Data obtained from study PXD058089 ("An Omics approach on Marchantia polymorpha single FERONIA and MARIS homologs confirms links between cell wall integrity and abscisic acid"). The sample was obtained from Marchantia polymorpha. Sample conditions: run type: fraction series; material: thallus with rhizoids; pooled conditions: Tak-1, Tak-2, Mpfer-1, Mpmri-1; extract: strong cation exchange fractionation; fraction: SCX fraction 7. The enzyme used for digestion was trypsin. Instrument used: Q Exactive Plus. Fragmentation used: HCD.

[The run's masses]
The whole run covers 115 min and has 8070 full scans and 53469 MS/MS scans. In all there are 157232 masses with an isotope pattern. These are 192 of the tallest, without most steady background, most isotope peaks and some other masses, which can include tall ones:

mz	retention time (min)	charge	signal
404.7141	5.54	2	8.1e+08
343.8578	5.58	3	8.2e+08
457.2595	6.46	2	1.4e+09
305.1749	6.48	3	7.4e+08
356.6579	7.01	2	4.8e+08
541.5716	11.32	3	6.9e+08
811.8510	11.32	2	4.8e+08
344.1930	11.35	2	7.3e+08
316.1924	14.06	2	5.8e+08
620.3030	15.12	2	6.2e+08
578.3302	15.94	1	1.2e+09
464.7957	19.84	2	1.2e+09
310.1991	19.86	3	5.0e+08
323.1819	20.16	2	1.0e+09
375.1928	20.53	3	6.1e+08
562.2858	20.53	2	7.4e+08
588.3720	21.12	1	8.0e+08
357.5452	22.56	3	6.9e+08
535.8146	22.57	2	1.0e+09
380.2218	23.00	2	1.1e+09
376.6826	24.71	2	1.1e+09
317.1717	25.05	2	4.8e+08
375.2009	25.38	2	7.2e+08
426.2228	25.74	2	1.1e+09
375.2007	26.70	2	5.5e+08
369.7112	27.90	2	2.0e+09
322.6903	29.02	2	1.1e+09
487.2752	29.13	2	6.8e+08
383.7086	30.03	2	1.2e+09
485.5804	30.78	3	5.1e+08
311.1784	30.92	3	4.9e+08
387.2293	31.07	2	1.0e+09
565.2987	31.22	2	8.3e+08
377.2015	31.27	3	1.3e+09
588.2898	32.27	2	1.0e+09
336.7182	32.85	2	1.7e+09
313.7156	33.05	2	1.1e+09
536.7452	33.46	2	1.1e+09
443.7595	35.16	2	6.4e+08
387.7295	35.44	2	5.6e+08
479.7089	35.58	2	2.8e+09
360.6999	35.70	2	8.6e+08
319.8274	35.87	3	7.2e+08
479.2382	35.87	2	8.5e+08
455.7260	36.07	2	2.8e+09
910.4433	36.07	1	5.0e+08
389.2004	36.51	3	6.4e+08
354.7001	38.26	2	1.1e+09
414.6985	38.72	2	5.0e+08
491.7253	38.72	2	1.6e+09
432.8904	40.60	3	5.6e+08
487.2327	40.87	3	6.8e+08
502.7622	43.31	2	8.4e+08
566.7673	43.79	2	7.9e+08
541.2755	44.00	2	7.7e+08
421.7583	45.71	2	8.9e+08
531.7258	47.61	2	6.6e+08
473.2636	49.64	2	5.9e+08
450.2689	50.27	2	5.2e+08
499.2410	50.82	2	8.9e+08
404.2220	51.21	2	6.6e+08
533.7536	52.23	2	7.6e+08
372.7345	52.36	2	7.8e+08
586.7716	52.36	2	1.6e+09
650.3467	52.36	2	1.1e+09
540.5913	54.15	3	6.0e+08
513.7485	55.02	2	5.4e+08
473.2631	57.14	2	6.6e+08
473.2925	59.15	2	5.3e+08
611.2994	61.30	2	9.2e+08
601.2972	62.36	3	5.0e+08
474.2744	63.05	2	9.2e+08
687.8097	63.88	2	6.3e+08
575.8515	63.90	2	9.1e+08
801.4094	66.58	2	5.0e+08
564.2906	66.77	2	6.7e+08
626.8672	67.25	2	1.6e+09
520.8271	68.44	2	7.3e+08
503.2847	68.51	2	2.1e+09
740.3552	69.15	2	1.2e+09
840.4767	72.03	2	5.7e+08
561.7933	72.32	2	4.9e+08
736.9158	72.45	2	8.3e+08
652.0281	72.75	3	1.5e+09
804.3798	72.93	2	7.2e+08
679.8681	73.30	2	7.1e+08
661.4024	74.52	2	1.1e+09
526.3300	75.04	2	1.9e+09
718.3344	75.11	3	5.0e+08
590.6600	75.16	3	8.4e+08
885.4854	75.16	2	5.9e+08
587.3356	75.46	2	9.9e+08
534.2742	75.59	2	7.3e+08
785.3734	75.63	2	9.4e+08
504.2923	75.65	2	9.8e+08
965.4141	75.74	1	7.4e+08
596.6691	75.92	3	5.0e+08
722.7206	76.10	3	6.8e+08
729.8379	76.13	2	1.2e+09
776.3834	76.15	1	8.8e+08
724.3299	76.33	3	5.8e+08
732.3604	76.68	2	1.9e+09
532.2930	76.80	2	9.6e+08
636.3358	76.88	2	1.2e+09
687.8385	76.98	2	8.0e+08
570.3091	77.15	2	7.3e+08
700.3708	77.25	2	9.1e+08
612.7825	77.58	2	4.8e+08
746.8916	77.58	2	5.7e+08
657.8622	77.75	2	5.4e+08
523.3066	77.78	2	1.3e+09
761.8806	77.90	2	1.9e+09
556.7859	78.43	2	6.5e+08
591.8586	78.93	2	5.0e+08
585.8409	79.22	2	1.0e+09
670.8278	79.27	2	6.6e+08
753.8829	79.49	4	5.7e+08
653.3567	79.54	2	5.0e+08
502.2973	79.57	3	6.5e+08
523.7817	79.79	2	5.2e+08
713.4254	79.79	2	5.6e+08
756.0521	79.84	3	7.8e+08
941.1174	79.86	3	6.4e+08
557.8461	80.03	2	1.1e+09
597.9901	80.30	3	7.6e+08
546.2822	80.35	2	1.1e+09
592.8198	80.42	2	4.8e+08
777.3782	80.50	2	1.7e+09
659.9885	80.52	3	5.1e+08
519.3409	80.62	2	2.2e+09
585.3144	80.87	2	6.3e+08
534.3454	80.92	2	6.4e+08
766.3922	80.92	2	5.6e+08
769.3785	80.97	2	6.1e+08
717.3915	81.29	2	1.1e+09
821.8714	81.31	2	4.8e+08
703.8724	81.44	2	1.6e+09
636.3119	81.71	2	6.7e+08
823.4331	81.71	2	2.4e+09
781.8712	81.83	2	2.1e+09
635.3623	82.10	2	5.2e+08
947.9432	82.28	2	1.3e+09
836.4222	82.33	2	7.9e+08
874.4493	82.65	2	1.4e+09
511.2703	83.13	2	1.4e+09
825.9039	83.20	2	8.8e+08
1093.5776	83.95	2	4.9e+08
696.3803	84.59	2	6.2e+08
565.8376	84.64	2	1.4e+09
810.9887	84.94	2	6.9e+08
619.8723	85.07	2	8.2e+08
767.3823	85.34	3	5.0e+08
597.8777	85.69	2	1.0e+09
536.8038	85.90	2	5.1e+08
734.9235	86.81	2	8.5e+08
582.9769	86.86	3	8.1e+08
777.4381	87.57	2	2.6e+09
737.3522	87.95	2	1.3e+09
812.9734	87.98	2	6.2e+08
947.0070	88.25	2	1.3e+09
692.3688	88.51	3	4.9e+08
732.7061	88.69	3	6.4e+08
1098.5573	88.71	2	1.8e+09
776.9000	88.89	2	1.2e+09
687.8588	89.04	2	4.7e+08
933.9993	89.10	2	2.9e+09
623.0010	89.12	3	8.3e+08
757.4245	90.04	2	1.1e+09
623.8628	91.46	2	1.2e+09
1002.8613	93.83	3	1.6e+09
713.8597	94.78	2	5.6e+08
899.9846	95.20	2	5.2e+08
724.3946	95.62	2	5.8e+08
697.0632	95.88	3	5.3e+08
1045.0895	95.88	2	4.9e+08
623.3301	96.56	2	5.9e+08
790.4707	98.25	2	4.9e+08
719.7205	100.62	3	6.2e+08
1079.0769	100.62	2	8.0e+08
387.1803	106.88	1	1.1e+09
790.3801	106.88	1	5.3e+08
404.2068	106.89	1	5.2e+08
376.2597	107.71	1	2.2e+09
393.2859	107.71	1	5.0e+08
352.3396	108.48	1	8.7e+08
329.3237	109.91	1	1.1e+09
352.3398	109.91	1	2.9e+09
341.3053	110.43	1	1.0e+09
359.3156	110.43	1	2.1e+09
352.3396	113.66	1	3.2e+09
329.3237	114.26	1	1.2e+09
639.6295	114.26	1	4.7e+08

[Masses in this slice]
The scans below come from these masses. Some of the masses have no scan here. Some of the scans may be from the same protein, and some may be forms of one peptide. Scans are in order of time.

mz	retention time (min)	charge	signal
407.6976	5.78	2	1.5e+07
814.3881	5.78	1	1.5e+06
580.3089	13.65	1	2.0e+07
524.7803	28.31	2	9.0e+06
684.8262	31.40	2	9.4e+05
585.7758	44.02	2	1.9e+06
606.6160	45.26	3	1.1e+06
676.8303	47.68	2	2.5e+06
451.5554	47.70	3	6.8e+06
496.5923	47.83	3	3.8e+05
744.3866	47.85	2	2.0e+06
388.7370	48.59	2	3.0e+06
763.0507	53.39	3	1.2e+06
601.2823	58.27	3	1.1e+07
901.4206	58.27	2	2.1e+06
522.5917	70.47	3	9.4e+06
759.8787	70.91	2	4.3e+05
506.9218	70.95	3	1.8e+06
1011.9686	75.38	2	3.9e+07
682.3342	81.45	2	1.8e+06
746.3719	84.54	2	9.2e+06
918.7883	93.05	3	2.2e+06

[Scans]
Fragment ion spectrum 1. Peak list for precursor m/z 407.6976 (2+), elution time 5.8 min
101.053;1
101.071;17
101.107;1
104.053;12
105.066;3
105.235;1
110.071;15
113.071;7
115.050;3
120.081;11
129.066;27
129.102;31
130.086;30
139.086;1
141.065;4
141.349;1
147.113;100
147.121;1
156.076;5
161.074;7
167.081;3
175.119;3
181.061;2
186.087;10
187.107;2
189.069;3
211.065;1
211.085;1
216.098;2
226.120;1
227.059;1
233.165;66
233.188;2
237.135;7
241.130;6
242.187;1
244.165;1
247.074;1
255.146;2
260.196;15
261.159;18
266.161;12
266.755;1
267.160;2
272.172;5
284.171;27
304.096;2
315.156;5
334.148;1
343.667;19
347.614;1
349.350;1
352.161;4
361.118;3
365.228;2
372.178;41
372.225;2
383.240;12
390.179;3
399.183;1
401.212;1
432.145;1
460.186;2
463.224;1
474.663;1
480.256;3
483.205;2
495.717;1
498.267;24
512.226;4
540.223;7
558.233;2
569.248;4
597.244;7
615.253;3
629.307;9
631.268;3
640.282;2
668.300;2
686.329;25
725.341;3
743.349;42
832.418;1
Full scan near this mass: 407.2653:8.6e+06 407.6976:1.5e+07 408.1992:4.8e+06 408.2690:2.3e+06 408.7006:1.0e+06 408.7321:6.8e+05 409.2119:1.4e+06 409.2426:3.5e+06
Peptide matches:
1) AGGMDVHK (high)
Ion assignments:
101.07	a2
101.11	immonium K
104.05	immonium M
110.07	immonium H
115.05	internal GG
129.07	b2
129.10	y1-H2O
130.09	y1-NH3
147.11	y1
161.07	internal GM-CO
186.09	b3
189.07	internal GM
237.14	internal VH
247.07	internal MD
266.16	y2-H2O
284.17	y2
304.10	internal GMD
315.16	y5 2+
343.67	y6 2+
352.16	internal DVH
361.12	internal GGMD
365.23	y3-H2O
372.18	y7 2+
383.24	y3
399.18	parent-NH3 2+
480.26	y4-H2O
483.21	internal MDVH
498.27	y4
629.31	y5
686.33	y6
725.34	y7-H2O
743.35	y7

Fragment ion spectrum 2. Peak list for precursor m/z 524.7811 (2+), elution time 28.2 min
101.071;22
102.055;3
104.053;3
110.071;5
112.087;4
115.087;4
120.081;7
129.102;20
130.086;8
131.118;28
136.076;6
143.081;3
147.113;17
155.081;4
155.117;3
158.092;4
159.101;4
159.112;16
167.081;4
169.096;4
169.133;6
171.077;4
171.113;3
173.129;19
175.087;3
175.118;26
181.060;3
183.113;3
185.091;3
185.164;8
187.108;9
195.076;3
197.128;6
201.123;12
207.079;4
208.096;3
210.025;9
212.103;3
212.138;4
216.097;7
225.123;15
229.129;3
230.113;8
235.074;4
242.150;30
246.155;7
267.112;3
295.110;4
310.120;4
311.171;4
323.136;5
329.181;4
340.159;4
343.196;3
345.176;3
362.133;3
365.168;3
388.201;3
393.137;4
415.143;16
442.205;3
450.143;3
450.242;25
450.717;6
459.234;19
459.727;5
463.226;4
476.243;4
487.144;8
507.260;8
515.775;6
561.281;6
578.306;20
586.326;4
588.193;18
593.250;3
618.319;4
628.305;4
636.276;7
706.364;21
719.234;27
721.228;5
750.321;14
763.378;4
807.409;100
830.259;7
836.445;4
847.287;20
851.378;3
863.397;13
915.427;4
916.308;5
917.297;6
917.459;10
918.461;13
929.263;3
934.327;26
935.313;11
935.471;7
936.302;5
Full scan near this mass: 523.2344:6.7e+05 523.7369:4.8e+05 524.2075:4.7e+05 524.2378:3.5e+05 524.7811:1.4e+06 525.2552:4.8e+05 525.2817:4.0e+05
Peptide matches:
1) IQTQQGFAR (high)
Ion assignments:
101.07	immonium Q
112.09	immonium R-NH3
120.08	immonium F
158.09	y1-NH3
175.12	y1
225.12	b2-NH3
229.13	y2-NH3
242.15	b2
246.16	y2
343.20	b3
345.18	y6-NH3 2+
450.24	y4
459.23	y8-H2O 2+
459.73	y8-NH3 2+
515.78	parent-H2O 2+
561.28	y5-NH3
578.31	y5
706.36	y6
807.41	y7
917.46	y8-H2O
935.47	y8

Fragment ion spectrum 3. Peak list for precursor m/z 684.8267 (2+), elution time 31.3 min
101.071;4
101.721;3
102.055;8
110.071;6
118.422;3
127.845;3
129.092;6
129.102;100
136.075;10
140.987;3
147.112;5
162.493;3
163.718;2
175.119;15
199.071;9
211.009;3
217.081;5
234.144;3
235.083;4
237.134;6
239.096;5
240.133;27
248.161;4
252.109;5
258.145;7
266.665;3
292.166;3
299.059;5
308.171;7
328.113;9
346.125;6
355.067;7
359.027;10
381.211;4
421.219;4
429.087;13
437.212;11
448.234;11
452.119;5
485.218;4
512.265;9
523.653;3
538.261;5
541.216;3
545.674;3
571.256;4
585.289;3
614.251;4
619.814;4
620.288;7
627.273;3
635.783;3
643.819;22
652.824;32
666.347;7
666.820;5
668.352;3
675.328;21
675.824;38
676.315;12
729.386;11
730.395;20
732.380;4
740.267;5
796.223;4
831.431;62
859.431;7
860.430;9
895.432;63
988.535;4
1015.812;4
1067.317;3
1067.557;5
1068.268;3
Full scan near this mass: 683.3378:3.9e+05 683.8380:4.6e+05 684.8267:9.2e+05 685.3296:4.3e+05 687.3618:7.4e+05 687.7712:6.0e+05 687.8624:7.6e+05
Peptide matches:
1) ESEKPLAEYM(ox)R (high)
Ion assignments:
102.06	a1
136.08	immonium Y
175.12	y1
199.07	b2-H2O
217.08	b2
328.11	b3-H2O
346.13	b3
421.22	y3-CH4SO
485.22	y3
512.27	y8 2+
614.25	y4
652.82	parent-CH4SO 2+
666.35	b6-H2O
675.82	parent-H2O 2+
676.32	parent-NH3 2+
831.43	y7-CH4SO
895.43	y7

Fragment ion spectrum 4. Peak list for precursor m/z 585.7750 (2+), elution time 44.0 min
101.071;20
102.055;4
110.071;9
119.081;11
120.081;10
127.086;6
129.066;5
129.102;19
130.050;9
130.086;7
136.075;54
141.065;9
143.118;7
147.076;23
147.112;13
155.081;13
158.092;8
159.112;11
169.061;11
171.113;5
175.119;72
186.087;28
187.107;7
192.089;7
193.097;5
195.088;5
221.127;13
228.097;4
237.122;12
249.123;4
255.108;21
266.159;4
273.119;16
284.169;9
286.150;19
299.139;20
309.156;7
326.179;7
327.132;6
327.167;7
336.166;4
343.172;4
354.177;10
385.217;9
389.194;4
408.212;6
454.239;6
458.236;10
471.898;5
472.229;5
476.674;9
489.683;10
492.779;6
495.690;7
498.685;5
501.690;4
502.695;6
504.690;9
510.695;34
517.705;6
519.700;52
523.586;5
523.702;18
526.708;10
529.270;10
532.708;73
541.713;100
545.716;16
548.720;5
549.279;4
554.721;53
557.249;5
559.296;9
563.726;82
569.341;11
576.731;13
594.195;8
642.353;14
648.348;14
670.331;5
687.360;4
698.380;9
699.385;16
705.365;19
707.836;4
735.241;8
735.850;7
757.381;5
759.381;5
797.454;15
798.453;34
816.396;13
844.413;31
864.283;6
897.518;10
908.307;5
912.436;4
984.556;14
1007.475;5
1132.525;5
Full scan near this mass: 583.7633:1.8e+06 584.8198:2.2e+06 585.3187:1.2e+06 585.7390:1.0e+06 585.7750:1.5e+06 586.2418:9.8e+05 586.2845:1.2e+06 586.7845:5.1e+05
Peptide matches:
1) YYSDLAGPER (high)
Ion assignments:
102.06	immonium E
136.08	immonium Y
158.09	y1-NH3
175.12	y1
286.15	y2-H2O
299.14	a2
327.13	b2
458.24	y4
529.27	y5
642.35	y6
757.38	y7
844.41	y8
1007.48	y9
Probable co-eluting peptide: ANSVVEAITHK (2+), giving y1 147.11, b2 186.09, b3 273.12, y2 284.17, y3 385.22, y5 569.34, y6 698.38, y7 797.45

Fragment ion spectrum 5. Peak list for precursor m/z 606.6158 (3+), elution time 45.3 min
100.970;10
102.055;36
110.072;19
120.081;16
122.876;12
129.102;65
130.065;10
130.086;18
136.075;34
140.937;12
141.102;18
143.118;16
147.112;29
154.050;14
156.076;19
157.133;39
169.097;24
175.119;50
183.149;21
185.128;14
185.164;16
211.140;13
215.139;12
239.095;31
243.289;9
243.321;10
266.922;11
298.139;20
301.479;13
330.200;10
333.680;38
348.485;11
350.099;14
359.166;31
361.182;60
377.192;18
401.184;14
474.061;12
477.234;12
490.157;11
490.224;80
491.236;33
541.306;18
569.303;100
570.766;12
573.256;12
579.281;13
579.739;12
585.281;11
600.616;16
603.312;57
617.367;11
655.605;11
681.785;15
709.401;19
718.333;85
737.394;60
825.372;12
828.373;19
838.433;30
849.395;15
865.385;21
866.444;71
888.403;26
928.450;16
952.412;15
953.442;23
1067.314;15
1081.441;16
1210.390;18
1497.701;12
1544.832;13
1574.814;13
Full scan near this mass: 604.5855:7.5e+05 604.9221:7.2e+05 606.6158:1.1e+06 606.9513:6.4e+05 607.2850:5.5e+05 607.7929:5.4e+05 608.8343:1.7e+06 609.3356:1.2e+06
Peptide matches:
1) SDRPLPAESM(ox)DLEGER (high)
Ion assignments:
102.06	immonium E
141.10	internal PA-CO
169.10	internal PA
175.12	y1
298.14	internal PAE
333.68	b6 2+
350.10	internal SM(ox)D
359.17	b3
361.18	y3
477.23	b9 2+
490.22	y4
541.31	a5
569.30	b5
585.28	parent-CH4SO 3+
600.62	parent-H2O 3+
603.31	y5
709.40	a7
718.33	y6
737.39	b7
849.40	b8-NH3
865.39	y7
866.44	b8
888.40	y8-CH4SO
952.41	y8
1081.44	y9

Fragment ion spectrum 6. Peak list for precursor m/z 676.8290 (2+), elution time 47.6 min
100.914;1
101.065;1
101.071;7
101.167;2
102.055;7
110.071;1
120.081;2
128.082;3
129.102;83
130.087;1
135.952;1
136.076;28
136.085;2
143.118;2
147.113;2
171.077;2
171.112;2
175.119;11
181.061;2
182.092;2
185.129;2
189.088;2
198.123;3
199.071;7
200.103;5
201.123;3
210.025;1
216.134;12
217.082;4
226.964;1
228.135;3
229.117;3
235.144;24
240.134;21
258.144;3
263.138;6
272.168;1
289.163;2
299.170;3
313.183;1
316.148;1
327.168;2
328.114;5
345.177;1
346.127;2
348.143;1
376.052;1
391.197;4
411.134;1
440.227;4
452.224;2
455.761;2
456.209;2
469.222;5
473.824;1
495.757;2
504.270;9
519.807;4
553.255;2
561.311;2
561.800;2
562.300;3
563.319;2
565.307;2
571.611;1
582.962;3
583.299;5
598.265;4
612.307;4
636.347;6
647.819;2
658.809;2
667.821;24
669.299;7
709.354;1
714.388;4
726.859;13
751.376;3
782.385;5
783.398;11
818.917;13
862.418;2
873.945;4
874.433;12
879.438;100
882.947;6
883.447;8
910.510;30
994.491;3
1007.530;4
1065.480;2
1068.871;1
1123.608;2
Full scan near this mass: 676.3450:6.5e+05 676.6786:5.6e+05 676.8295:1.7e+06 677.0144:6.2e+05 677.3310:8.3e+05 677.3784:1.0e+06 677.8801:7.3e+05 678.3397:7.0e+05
Compared with scan 3, this peptide measures about 16.00 Da lighter. The peaks in common include that scan's b2, b3 and y1. Moved by the same mass, divided by the ion's charge: scan 3's y3 to 469.22, y4 to 598.27, y7 to 879.44, y8 2+ to 504.27.
Peptide matches:
1) ESEKPLAEYMR (high)
Ion assignments:
102.06	a1
136.08	immonium Y
175.12	y1
189.09	a2
199.07	b2-H2O
217.08	b2
327.17	internal SEK-H2O
328.11	b3-H2O
345.18	internal SEK
346.13	b3
440.23	y7 2+
456.21	b4-H2O
469.22	y3
495.76	y8-NH3 2+
504.27	y8 2+
598.27	y4
612.31	y10 2+
667.82	parent-H2O 2+
669.30	y5
782.39	y6
862.42	y7-NH3
879.44	y7
1007.53	y8

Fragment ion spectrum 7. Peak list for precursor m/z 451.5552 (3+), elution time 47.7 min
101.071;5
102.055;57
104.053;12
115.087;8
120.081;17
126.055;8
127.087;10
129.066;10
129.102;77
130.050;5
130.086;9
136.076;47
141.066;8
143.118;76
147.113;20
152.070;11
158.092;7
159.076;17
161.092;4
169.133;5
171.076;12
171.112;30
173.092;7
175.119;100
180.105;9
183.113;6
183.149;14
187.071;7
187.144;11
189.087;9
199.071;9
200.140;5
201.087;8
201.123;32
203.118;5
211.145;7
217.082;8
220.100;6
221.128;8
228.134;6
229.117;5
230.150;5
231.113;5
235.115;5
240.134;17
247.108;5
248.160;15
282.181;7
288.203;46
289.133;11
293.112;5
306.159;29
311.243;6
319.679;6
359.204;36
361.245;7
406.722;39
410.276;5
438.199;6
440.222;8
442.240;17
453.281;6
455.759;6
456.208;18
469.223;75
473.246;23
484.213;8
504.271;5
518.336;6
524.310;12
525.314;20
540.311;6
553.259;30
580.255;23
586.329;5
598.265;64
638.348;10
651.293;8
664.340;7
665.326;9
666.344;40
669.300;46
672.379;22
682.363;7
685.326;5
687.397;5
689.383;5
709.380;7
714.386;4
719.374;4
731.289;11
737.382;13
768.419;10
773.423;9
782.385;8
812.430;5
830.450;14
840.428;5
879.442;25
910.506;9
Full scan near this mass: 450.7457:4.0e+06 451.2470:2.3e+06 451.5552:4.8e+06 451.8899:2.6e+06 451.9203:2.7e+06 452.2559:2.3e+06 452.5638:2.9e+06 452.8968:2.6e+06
Same neutral mass as scan 6, at another charge and at about the same time. The peaks in common include that scan's y1, y3, y4, y5, y6, y7, y7 2+ and y8 2+.
Peptide matches:
1) ESEKPLAEYMR (high)
Ion assignments:
102.06	a1
104.05	immonium M
136.08	immonium Y
158.09	y1-NH3
173.09	internal AE-CO
175.12	y1
183.15	internal PL-CO
189.09	a2
199.07	b2-H2O
201.09	internal AE
211.15	internal PL
217.08	b2
235.12	y3 2+
282.18	internal PLA
289.13	y2-NH3
293.11	internal EY
306.16	y2
410.28	internal KPLA
440.22	y7 2+
456.21	b4-H2O
469.22	y3
504.27	y8 2+
553.26	b5-H2O
580.26	y4-H2O
598.27	y4
651.29	y5-H2O
666.34	b6-H2O
669.30	y5
737.38	b7-H2O
782.39	y6
879.44	y7

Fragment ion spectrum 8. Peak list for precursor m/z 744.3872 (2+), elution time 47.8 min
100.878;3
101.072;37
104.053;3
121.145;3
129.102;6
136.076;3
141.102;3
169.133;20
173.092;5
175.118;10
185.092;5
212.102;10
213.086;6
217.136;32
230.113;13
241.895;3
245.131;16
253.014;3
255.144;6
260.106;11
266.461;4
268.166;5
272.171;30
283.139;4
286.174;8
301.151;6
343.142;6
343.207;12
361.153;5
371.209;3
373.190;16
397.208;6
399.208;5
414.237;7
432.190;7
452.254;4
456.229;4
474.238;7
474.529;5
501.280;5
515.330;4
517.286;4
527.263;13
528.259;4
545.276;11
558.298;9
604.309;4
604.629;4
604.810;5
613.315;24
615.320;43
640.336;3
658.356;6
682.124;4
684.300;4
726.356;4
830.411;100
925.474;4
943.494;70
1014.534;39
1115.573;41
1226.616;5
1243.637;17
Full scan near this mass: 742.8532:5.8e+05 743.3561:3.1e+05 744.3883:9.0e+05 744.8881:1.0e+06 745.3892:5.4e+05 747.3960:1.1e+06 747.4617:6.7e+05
Peptide matches:
1) LMQTALSQGGSAAPR (high)
Ion assignments:
101.07	immonium Q
104.05	immonium M
173.09	internal TA
175.12	y1
212.10	internal QT-H2O
217.14	a2
230.11	internal QT
245.13	b2
255.14	y2-NH3
260.11	internal MQ
268.17	internal TAL-H2O
272.17	y2
283.14	internal QTA-H2O
286.17	internal TAL
301.15	internal QTA
343.14	internal MQT-H2O
343.21	y3
361.15	internal MQT
373.19	b3
414.24	internal QTAL
432.19	internal MQTA
456.23	b4-H2O
474.24	b4
501.28	y5
527.26	b5-H2O
545.28	b5
558.30	y6
613.32	y13-H2O 2+
615.32	y7
658.36	b6
726.36	y8-NH3
830.41	y9
925.47	y10-H2O
943.49	y10
1014.53	y11
1115.57	y12
1226.62	y13-NH3
1243.64	y13

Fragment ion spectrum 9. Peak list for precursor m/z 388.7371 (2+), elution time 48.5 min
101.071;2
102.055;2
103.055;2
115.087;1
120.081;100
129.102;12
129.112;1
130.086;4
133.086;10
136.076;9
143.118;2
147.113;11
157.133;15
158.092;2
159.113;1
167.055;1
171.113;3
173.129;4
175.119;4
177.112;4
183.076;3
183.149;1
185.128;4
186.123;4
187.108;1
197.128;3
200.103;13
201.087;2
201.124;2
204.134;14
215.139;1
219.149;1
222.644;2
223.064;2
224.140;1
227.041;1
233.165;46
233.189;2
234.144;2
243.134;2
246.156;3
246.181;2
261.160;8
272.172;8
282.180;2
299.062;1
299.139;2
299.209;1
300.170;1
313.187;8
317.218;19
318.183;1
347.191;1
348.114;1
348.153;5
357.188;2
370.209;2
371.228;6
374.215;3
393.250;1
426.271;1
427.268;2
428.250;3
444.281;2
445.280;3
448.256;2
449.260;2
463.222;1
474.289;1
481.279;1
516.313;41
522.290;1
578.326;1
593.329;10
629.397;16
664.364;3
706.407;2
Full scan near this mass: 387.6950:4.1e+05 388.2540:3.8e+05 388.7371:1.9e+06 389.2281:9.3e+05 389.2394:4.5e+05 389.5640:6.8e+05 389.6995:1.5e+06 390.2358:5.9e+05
Peptide matches:
1) FLAQLGK (high)
Ion assignments:
101.07	immonium Q
120.08	immonium F
129.10	y1-H2O
130.09	y1-NH3
143.12	internal LG-CO
147.11	y1
157.13	internal LA-CO
171.11	internal LG
185.13	internal LA
186.12	y2-H2O
187.11	y2-NH3
200.10	internal AQ
204.13	y2
233.17	a2
261.16	b2
299.21	y3-H2O
313.19	internal LAQ
317.22	y3
370.21	internal AQLG
426.27	internal LAQL
427.27	y4-H2O
428.25	y4-NH3
445.28	y4
516.31	y5
629.40	y6

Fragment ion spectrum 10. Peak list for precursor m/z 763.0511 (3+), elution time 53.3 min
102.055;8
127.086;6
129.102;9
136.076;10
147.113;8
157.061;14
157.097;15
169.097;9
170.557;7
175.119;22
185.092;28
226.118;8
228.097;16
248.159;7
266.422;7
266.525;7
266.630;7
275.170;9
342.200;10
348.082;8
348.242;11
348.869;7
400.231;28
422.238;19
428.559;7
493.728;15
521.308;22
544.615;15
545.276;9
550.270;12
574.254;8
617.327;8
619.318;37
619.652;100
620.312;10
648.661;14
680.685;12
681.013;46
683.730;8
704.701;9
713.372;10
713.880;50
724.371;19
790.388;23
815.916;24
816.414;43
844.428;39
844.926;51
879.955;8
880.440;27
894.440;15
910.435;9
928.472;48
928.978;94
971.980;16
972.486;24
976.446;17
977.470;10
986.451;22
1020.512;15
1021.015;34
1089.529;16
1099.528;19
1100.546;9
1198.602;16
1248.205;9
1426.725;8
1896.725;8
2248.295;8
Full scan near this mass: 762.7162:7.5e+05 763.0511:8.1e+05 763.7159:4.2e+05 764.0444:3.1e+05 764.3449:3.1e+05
Peptide matches:
1) RPSSIENSDLVLDAPSSEDKK (fairly high)
Ion assignments:
102.06	immonium E
129.10	y1-H2O
147.11	y1
493.73	b9 2+
545.28	y10 2+
550.27	b10 2+
790.39	y7
976.45	y9
986.45	b9
1089.53	y10
1099.53	b10
1198.60	b11
1426.73	b13

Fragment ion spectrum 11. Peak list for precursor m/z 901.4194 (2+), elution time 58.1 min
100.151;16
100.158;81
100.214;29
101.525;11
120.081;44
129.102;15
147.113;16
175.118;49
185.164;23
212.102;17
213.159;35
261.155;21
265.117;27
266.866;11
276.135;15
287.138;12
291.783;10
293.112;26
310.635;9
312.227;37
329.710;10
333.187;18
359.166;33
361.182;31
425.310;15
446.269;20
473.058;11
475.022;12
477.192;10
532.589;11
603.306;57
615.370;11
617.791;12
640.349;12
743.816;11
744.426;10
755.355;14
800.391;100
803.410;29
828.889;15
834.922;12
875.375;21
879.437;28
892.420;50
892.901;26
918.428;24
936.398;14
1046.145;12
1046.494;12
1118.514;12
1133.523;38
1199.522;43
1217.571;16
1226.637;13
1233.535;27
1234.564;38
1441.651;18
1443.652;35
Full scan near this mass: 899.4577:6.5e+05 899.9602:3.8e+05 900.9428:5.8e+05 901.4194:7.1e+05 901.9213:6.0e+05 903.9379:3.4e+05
Relative to scan 5, this peptide measures about 16.00 Da lighter. The peaks in common include that scan's b3, y1, y3 and y5. Moved by the same mass: that scan's y8 to 936.40.
Peptide matches:
1) SDRPLPAESMDLEGER (fairly high)
2) EYFQTSQDYGHLASR (very low)
Ion assignments, taking the likeliest candidate:
175.12	y1
287.14	y2-NH3
359.17	b3
361.18	y3
603.31	y5
800.39	y14 2+
892.42	parent-H2O 2+
892.90	parent-NH3 2+
936.40	y8
1199.52	b11
1233.54	y11
1441.65	b13
1443.65	y13

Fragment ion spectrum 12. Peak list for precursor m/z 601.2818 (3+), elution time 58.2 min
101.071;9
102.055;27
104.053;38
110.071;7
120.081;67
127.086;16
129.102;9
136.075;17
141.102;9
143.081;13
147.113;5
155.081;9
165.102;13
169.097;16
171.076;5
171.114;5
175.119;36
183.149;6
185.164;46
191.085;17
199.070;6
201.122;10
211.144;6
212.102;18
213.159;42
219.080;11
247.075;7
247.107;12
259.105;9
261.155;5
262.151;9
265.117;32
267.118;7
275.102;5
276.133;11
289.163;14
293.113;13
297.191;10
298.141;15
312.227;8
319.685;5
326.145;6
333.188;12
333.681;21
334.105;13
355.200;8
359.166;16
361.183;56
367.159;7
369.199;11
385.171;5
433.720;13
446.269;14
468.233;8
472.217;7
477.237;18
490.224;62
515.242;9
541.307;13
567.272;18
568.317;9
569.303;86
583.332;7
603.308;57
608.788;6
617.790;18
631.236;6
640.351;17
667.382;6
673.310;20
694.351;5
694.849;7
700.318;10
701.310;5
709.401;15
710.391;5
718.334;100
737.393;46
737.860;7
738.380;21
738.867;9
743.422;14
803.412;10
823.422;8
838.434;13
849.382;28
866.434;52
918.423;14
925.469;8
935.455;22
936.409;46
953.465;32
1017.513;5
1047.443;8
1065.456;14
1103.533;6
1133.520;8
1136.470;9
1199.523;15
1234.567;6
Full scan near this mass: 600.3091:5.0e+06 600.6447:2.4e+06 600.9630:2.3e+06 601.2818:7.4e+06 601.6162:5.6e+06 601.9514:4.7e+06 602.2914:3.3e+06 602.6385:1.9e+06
The same neutral mass as scan 11, at another charge and at about the same time. The peaks in common include scan 11's b3, b11, y1, y3, y5 and y8.
Peptide matches:
1) SDRPLPAESMDLEGER (high)
Ion assignments:
102.06	immonium E
104.05	immonium M
141.10	internal PA-CO
169.10	internal PA
175.12	y1
183.15	internal PL-CO
191.09	internal SM-CO
211.14	internal PL
219.08	internal SM
247.08	internal MD
298.14	internal PAE
333.68	b6 2+
334.11	internal SMD
359.17	b3
361.18	y3
369.20	b7 2+
385.17	internal PAES
433.72	b8 2+
468.23	b9-H2O 2+
472.22	y4-H2O
477.24	b9 2+
490.22	y4
541.31	a5
569.30	b5
603.31	y5
631.24	internal PAESMD
700.32	y6-H2O
701.31	y6-NH3
709.40	a7
718.33	y6
737.39	b7
838.43	a8
849.38	y7
866.43	b8
925.47	a9
935.46	b9-H2O
936.41	y8
953.47	b9
1047.44	y9-H2O
1065.46	y9
1199.52	b11

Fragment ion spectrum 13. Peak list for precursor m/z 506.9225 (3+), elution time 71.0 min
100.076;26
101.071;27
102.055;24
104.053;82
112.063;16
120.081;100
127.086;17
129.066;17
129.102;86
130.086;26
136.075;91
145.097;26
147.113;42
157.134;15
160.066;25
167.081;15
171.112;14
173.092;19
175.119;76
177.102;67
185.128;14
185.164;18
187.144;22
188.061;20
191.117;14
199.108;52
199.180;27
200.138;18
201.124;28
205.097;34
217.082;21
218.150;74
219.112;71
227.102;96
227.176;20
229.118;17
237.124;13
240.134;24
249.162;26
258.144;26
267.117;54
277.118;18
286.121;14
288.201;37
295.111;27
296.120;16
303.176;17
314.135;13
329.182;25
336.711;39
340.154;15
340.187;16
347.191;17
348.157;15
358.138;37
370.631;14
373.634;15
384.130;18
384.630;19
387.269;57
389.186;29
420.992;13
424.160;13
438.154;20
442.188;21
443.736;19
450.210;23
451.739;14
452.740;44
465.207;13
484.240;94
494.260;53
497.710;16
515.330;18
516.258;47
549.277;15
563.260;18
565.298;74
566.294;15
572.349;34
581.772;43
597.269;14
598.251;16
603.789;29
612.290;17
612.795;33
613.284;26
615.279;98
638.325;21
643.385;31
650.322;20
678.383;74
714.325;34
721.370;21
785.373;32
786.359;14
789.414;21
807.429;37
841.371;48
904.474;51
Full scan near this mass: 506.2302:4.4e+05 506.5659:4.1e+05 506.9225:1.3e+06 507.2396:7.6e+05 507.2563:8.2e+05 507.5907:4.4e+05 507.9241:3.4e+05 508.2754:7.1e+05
Peptide matches:
1) KEPEMPELAFEAK (high)
Ion assignments:
102.06	immonium E
104.05	immonium M
120.08	immonium F
129.10	y1-H2O
130.09	y1-NH3
147.11	y1
200.14	y2-H2O
201.12	y2-NH3
218.15	y2
240.13	b2-H2O
258.14	b2
329.18	y3-H2O
340.19	internal PEL
347.19	y3
348.16	b6-NH3 2+
443.74	y8-H2O 2+
452.74	y8 2+
484.24	b4
494.26	y4
565.30	y5
597.27	b5-H2O
598.25	b5-NH3
615.28	b5
678.38	y6
789.41	y7-H2O
807.43	y7
841.37	b7
904.47	y8

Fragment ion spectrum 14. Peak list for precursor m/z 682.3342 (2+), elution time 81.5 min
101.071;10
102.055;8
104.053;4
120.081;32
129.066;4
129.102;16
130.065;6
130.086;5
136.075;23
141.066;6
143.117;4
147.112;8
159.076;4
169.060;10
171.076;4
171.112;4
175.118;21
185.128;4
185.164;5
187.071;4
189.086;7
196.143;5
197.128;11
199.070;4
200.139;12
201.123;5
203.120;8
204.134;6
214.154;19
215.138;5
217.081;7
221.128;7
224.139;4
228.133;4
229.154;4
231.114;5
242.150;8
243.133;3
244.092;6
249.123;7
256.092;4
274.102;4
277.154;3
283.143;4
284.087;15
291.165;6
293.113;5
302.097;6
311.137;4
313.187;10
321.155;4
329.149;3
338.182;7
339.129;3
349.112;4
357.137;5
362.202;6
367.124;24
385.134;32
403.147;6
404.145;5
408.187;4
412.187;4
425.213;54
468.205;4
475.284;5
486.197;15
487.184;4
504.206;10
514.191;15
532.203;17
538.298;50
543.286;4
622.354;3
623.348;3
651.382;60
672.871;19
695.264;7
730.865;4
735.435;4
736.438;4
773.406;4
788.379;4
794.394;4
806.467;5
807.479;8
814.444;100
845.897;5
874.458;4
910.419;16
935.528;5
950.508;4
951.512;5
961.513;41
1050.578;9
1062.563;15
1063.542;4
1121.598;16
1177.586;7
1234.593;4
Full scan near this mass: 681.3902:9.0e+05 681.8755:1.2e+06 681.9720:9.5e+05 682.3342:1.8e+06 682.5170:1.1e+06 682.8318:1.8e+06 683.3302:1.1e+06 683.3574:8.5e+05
Peptide matches:
1) EGDTFYLISYR (fairly high)
Ion assignments:
102.06	a1
120.08	immonium F
136.08	immonium Y
159.08	a2
169.06	b2-H2O
175.12	y1
187.07	b2
189.09	internal DT-CO
199.07	internal DT-H2O
201.12	internal IS
217.08	internal DT
221.13	internal TF-CO
231.11	internal TF-H2O
249.12	internal TF
274.10	a3
277.15	internal YL
283.14	internal FY-CO
284.09	b3-H2O
302.10	b3
311.14	internal FY
321.16	y2-NH3
338.18	y2
385.13	b4-H2O
403.15	b4
408.19	y3-NH3
412.19	internal TFY
425.21	y3
532.20	b5-H2O
538.30	y4
651.38	y5
695.26	b6-H2O
814.44	y6
961.51	y7
1062.56	y8
1177.59	y9
Probable co-eluting peptide: QLADGAALFLASGK (2+), giving y1 147.11, y2 204.13, b2 242.15, y3 291.17, b3 313.19, y4 362.20, y5 475.28, y6 622.35, y7 735.44

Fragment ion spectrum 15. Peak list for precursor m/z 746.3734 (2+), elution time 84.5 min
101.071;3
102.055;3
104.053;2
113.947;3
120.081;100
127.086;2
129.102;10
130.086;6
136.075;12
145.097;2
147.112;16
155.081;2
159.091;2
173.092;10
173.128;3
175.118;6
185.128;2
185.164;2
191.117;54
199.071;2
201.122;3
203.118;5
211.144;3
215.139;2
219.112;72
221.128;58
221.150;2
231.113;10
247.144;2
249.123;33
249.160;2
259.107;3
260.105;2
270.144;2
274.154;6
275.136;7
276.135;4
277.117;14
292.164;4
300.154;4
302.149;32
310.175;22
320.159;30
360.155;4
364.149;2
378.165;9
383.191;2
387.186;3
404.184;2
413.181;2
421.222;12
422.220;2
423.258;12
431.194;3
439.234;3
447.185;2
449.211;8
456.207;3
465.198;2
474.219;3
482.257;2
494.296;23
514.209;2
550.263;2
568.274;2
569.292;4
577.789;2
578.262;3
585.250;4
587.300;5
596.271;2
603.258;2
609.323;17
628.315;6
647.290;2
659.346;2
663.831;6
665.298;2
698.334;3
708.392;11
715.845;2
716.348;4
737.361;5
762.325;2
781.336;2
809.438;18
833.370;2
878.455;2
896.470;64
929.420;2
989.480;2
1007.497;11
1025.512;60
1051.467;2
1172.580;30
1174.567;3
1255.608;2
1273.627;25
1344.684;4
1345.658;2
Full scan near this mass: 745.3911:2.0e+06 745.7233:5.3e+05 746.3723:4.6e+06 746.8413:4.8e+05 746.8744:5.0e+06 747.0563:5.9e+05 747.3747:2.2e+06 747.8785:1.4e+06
Peptide matches:
1) FATFESTVDALYK (high)
Ion assignments:
102.06	immonium E
120.08	immonium F
129.10	y1-H2O
130.09	y1-NH3
136.08	immonium Y
145.10	internal AT-CO
147.11	y1
155.08	internal AT-H2O
173.09	internal AT
173.13	internal TV-CO
185.13	internal AL
191.12	a2
201.12	internal TV
219.11	b2
221.13	internal TF-CO
231.11	internal TF-H2O
249.12	internal TF
259.11	internal FE-H2O
277.12	internal FE
292.16	a3
300.15	internal DAL
302.15	b3-H2O
310.18	y2
320.16	b3
360.16	internal TFE-H2O
364.15	internal FES
378.17	internal TFE
387.19	internal TVDA
423.26	y3
465.20	internal TFES
494.30	y4
568.27	a5
577.79	y10-H2O 2+
578.26	b5-H2O
596.27	b5
609.32	y5
628.32	y11-H2O 2+
663.83	y12-H2O 2+
708.39	y6
737.36	parent-H2O 2+
809.44	y7
878.46	y8-H2O
896.47	y8
1007.50	y9-H2O
1025.51	y9
1051.47	b10-H2O
1172.58	y10
1255.61	y11-H2O
1273.63	y11

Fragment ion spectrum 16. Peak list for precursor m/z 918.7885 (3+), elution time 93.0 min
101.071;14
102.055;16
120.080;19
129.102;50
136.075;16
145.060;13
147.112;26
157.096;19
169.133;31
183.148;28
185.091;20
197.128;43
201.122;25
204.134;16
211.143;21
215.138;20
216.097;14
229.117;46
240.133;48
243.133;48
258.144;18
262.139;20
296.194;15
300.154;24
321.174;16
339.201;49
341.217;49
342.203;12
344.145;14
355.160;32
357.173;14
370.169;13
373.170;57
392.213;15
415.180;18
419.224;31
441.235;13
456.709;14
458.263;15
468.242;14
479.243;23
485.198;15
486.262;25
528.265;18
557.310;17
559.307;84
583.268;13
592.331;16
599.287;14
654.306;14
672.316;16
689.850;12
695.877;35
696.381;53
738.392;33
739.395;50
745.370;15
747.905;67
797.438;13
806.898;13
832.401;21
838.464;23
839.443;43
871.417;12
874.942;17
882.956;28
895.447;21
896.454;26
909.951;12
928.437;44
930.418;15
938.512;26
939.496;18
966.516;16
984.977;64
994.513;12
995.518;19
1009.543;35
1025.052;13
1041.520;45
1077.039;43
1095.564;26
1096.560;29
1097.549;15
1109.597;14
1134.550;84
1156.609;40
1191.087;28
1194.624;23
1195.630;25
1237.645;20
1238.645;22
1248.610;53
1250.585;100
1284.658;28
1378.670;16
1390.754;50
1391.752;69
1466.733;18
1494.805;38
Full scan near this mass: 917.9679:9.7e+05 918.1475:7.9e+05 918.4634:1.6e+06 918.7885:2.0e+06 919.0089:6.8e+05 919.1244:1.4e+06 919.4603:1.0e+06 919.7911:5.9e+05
Peptide matches:
1) GSIDLDALINESFKPSSFSGEPSLDK via the M+1 peak (high)
Ion assignments:
102.06	immonium E
120.08	immonium F
129.10	y1-H2O
145.06	b2
147.11	y1
240.13	b3-H2O
258.14	b3
262.14	y2
300.15	internal LDA
341.22	internal LIN
342.20	internal IDL
344.15	internal DLD
355.16	b4-H2O
357.17	internal INE
373.17	b4
415.18	internal DLDA
468.24	b5-H2O
559.31	y5
583.27	b6-H2O
654.31	b7-H2O
672.32	b7
689.85	y13 2+
745.37	y7
806.90	y15 2+
832.40	y8
871.42	y16 2+
928.44	y17 2+
984.98	y18 2+
994.51	b10-H2O
995.52	b10-H2O M+1
1041.52	y19 2+
1077.04	y20 2+
1134.55	y21 2+
1191.09	y22 2+
1248.61	y23 2+
1250.59	y12
1378.67	y13

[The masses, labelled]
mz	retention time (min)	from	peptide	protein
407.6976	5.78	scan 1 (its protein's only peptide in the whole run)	AGGMDVHK	Uncharacterized protein (A0A176VV92) (rests on one peptide)
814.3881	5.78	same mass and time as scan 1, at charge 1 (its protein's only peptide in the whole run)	AGGMDVHK	Uncharacterized protein (A0A176VV92) (rests on one peptide)
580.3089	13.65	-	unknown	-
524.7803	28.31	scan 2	IQTQQGFAR	Uncharacterized protein (A0A176W573)
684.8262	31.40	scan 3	ESEKPLAEYM(ox)R	Uncharacterized protein (A0A176WNT8)
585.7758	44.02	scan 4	YYSDLAGPER	Uncharacterized protein (A0A176W573)
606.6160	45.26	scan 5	SDRPLPAESM(ox)DLEGER	ubiquitinyl hydrolase 1 (A0A176WDZ8)
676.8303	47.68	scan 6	ESEKPLAEYMR	Uncharacterized protein (A0A176WNT8)
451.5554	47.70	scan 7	ESEKPLAEYMR	Uncharacterized protein (A0A176WNT8)
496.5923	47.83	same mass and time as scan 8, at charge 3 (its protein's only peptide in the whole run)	LMQTALSQGGSAAPR	VWFA domain-containing protein (A0AAF6BC13) (rests on one peptide)
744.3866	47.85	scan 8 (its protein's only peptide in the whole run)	LMQTALSQGGSAAPR	VWFA domain-containing protein (A0AAF6BC13) (rests on one peptide)
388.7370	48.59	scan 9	FLAQLGK	Uncharacterized protein (A0A176WNT8)
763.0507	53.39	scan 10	RPSSIENSDLVLDAPSSEDKK	ubiquitinyl hydrolase 1 (A0A176WDZ8)
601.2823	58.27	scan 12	SDRPLPAESMDLEGER	ubiquitinyl hydrolase 1 (A0A176WDZ8)
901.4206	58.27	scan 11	SDRPLPAESMDLEGER	ubiquitinyl hydrolase 1 (A0A176WDZ8)
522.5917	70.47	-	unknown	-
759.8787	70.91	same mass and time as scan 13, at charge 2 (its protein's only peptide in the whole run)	KEPEMPELAFEAK	Plasma membrane ATPase (A0AAF6AYG3) (rests on one peptide)
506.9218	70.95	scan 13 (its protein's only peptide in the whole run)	KEPEMPELAFEAK	Plasma membrane ATPase (A0AAF6AYG3) (rests on one peptide)
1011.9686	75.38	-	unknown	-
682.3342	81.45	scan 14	EGDTFYLISYR	ubiquitinyl hydrolase 1 (A0A176WDZ8)
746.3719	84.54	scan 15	FATFESTVDALYK	Uncharacterized protein (A0A176W573)
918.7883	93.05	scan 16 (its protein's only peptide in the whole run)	GSIDLDALINESFKPSSFSGEPSLDK via the M+1 peak	Small ribosomal subunit protein bS18c (A0AAF6BUP3) (rests on one peptide)

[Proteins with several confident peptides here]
- Scans 2, 4 and 15: 3 peptides of Uncharacterized protein (AXG93_2167s1230, A0A176W573). These scans cover residues 157-166, 200-208 and 245-257 of its 366 residues.
- Scans 3, 6, 7 and 9: 2 peptides of Uncharacterized protein (AXG93_2953s1130, A0A176WNT8). These scans cover residues 76-86 and 224-230 of its 250 residues.
- Scans 5, 10, 11, 12 and 14: 3 peptides of ubiquitinyl hydrolase 1 (AXG93_3128s1050, A0A176WDZ8). These scans cover residues 42-52, 89-109 and 671-686 of its 1009 residues.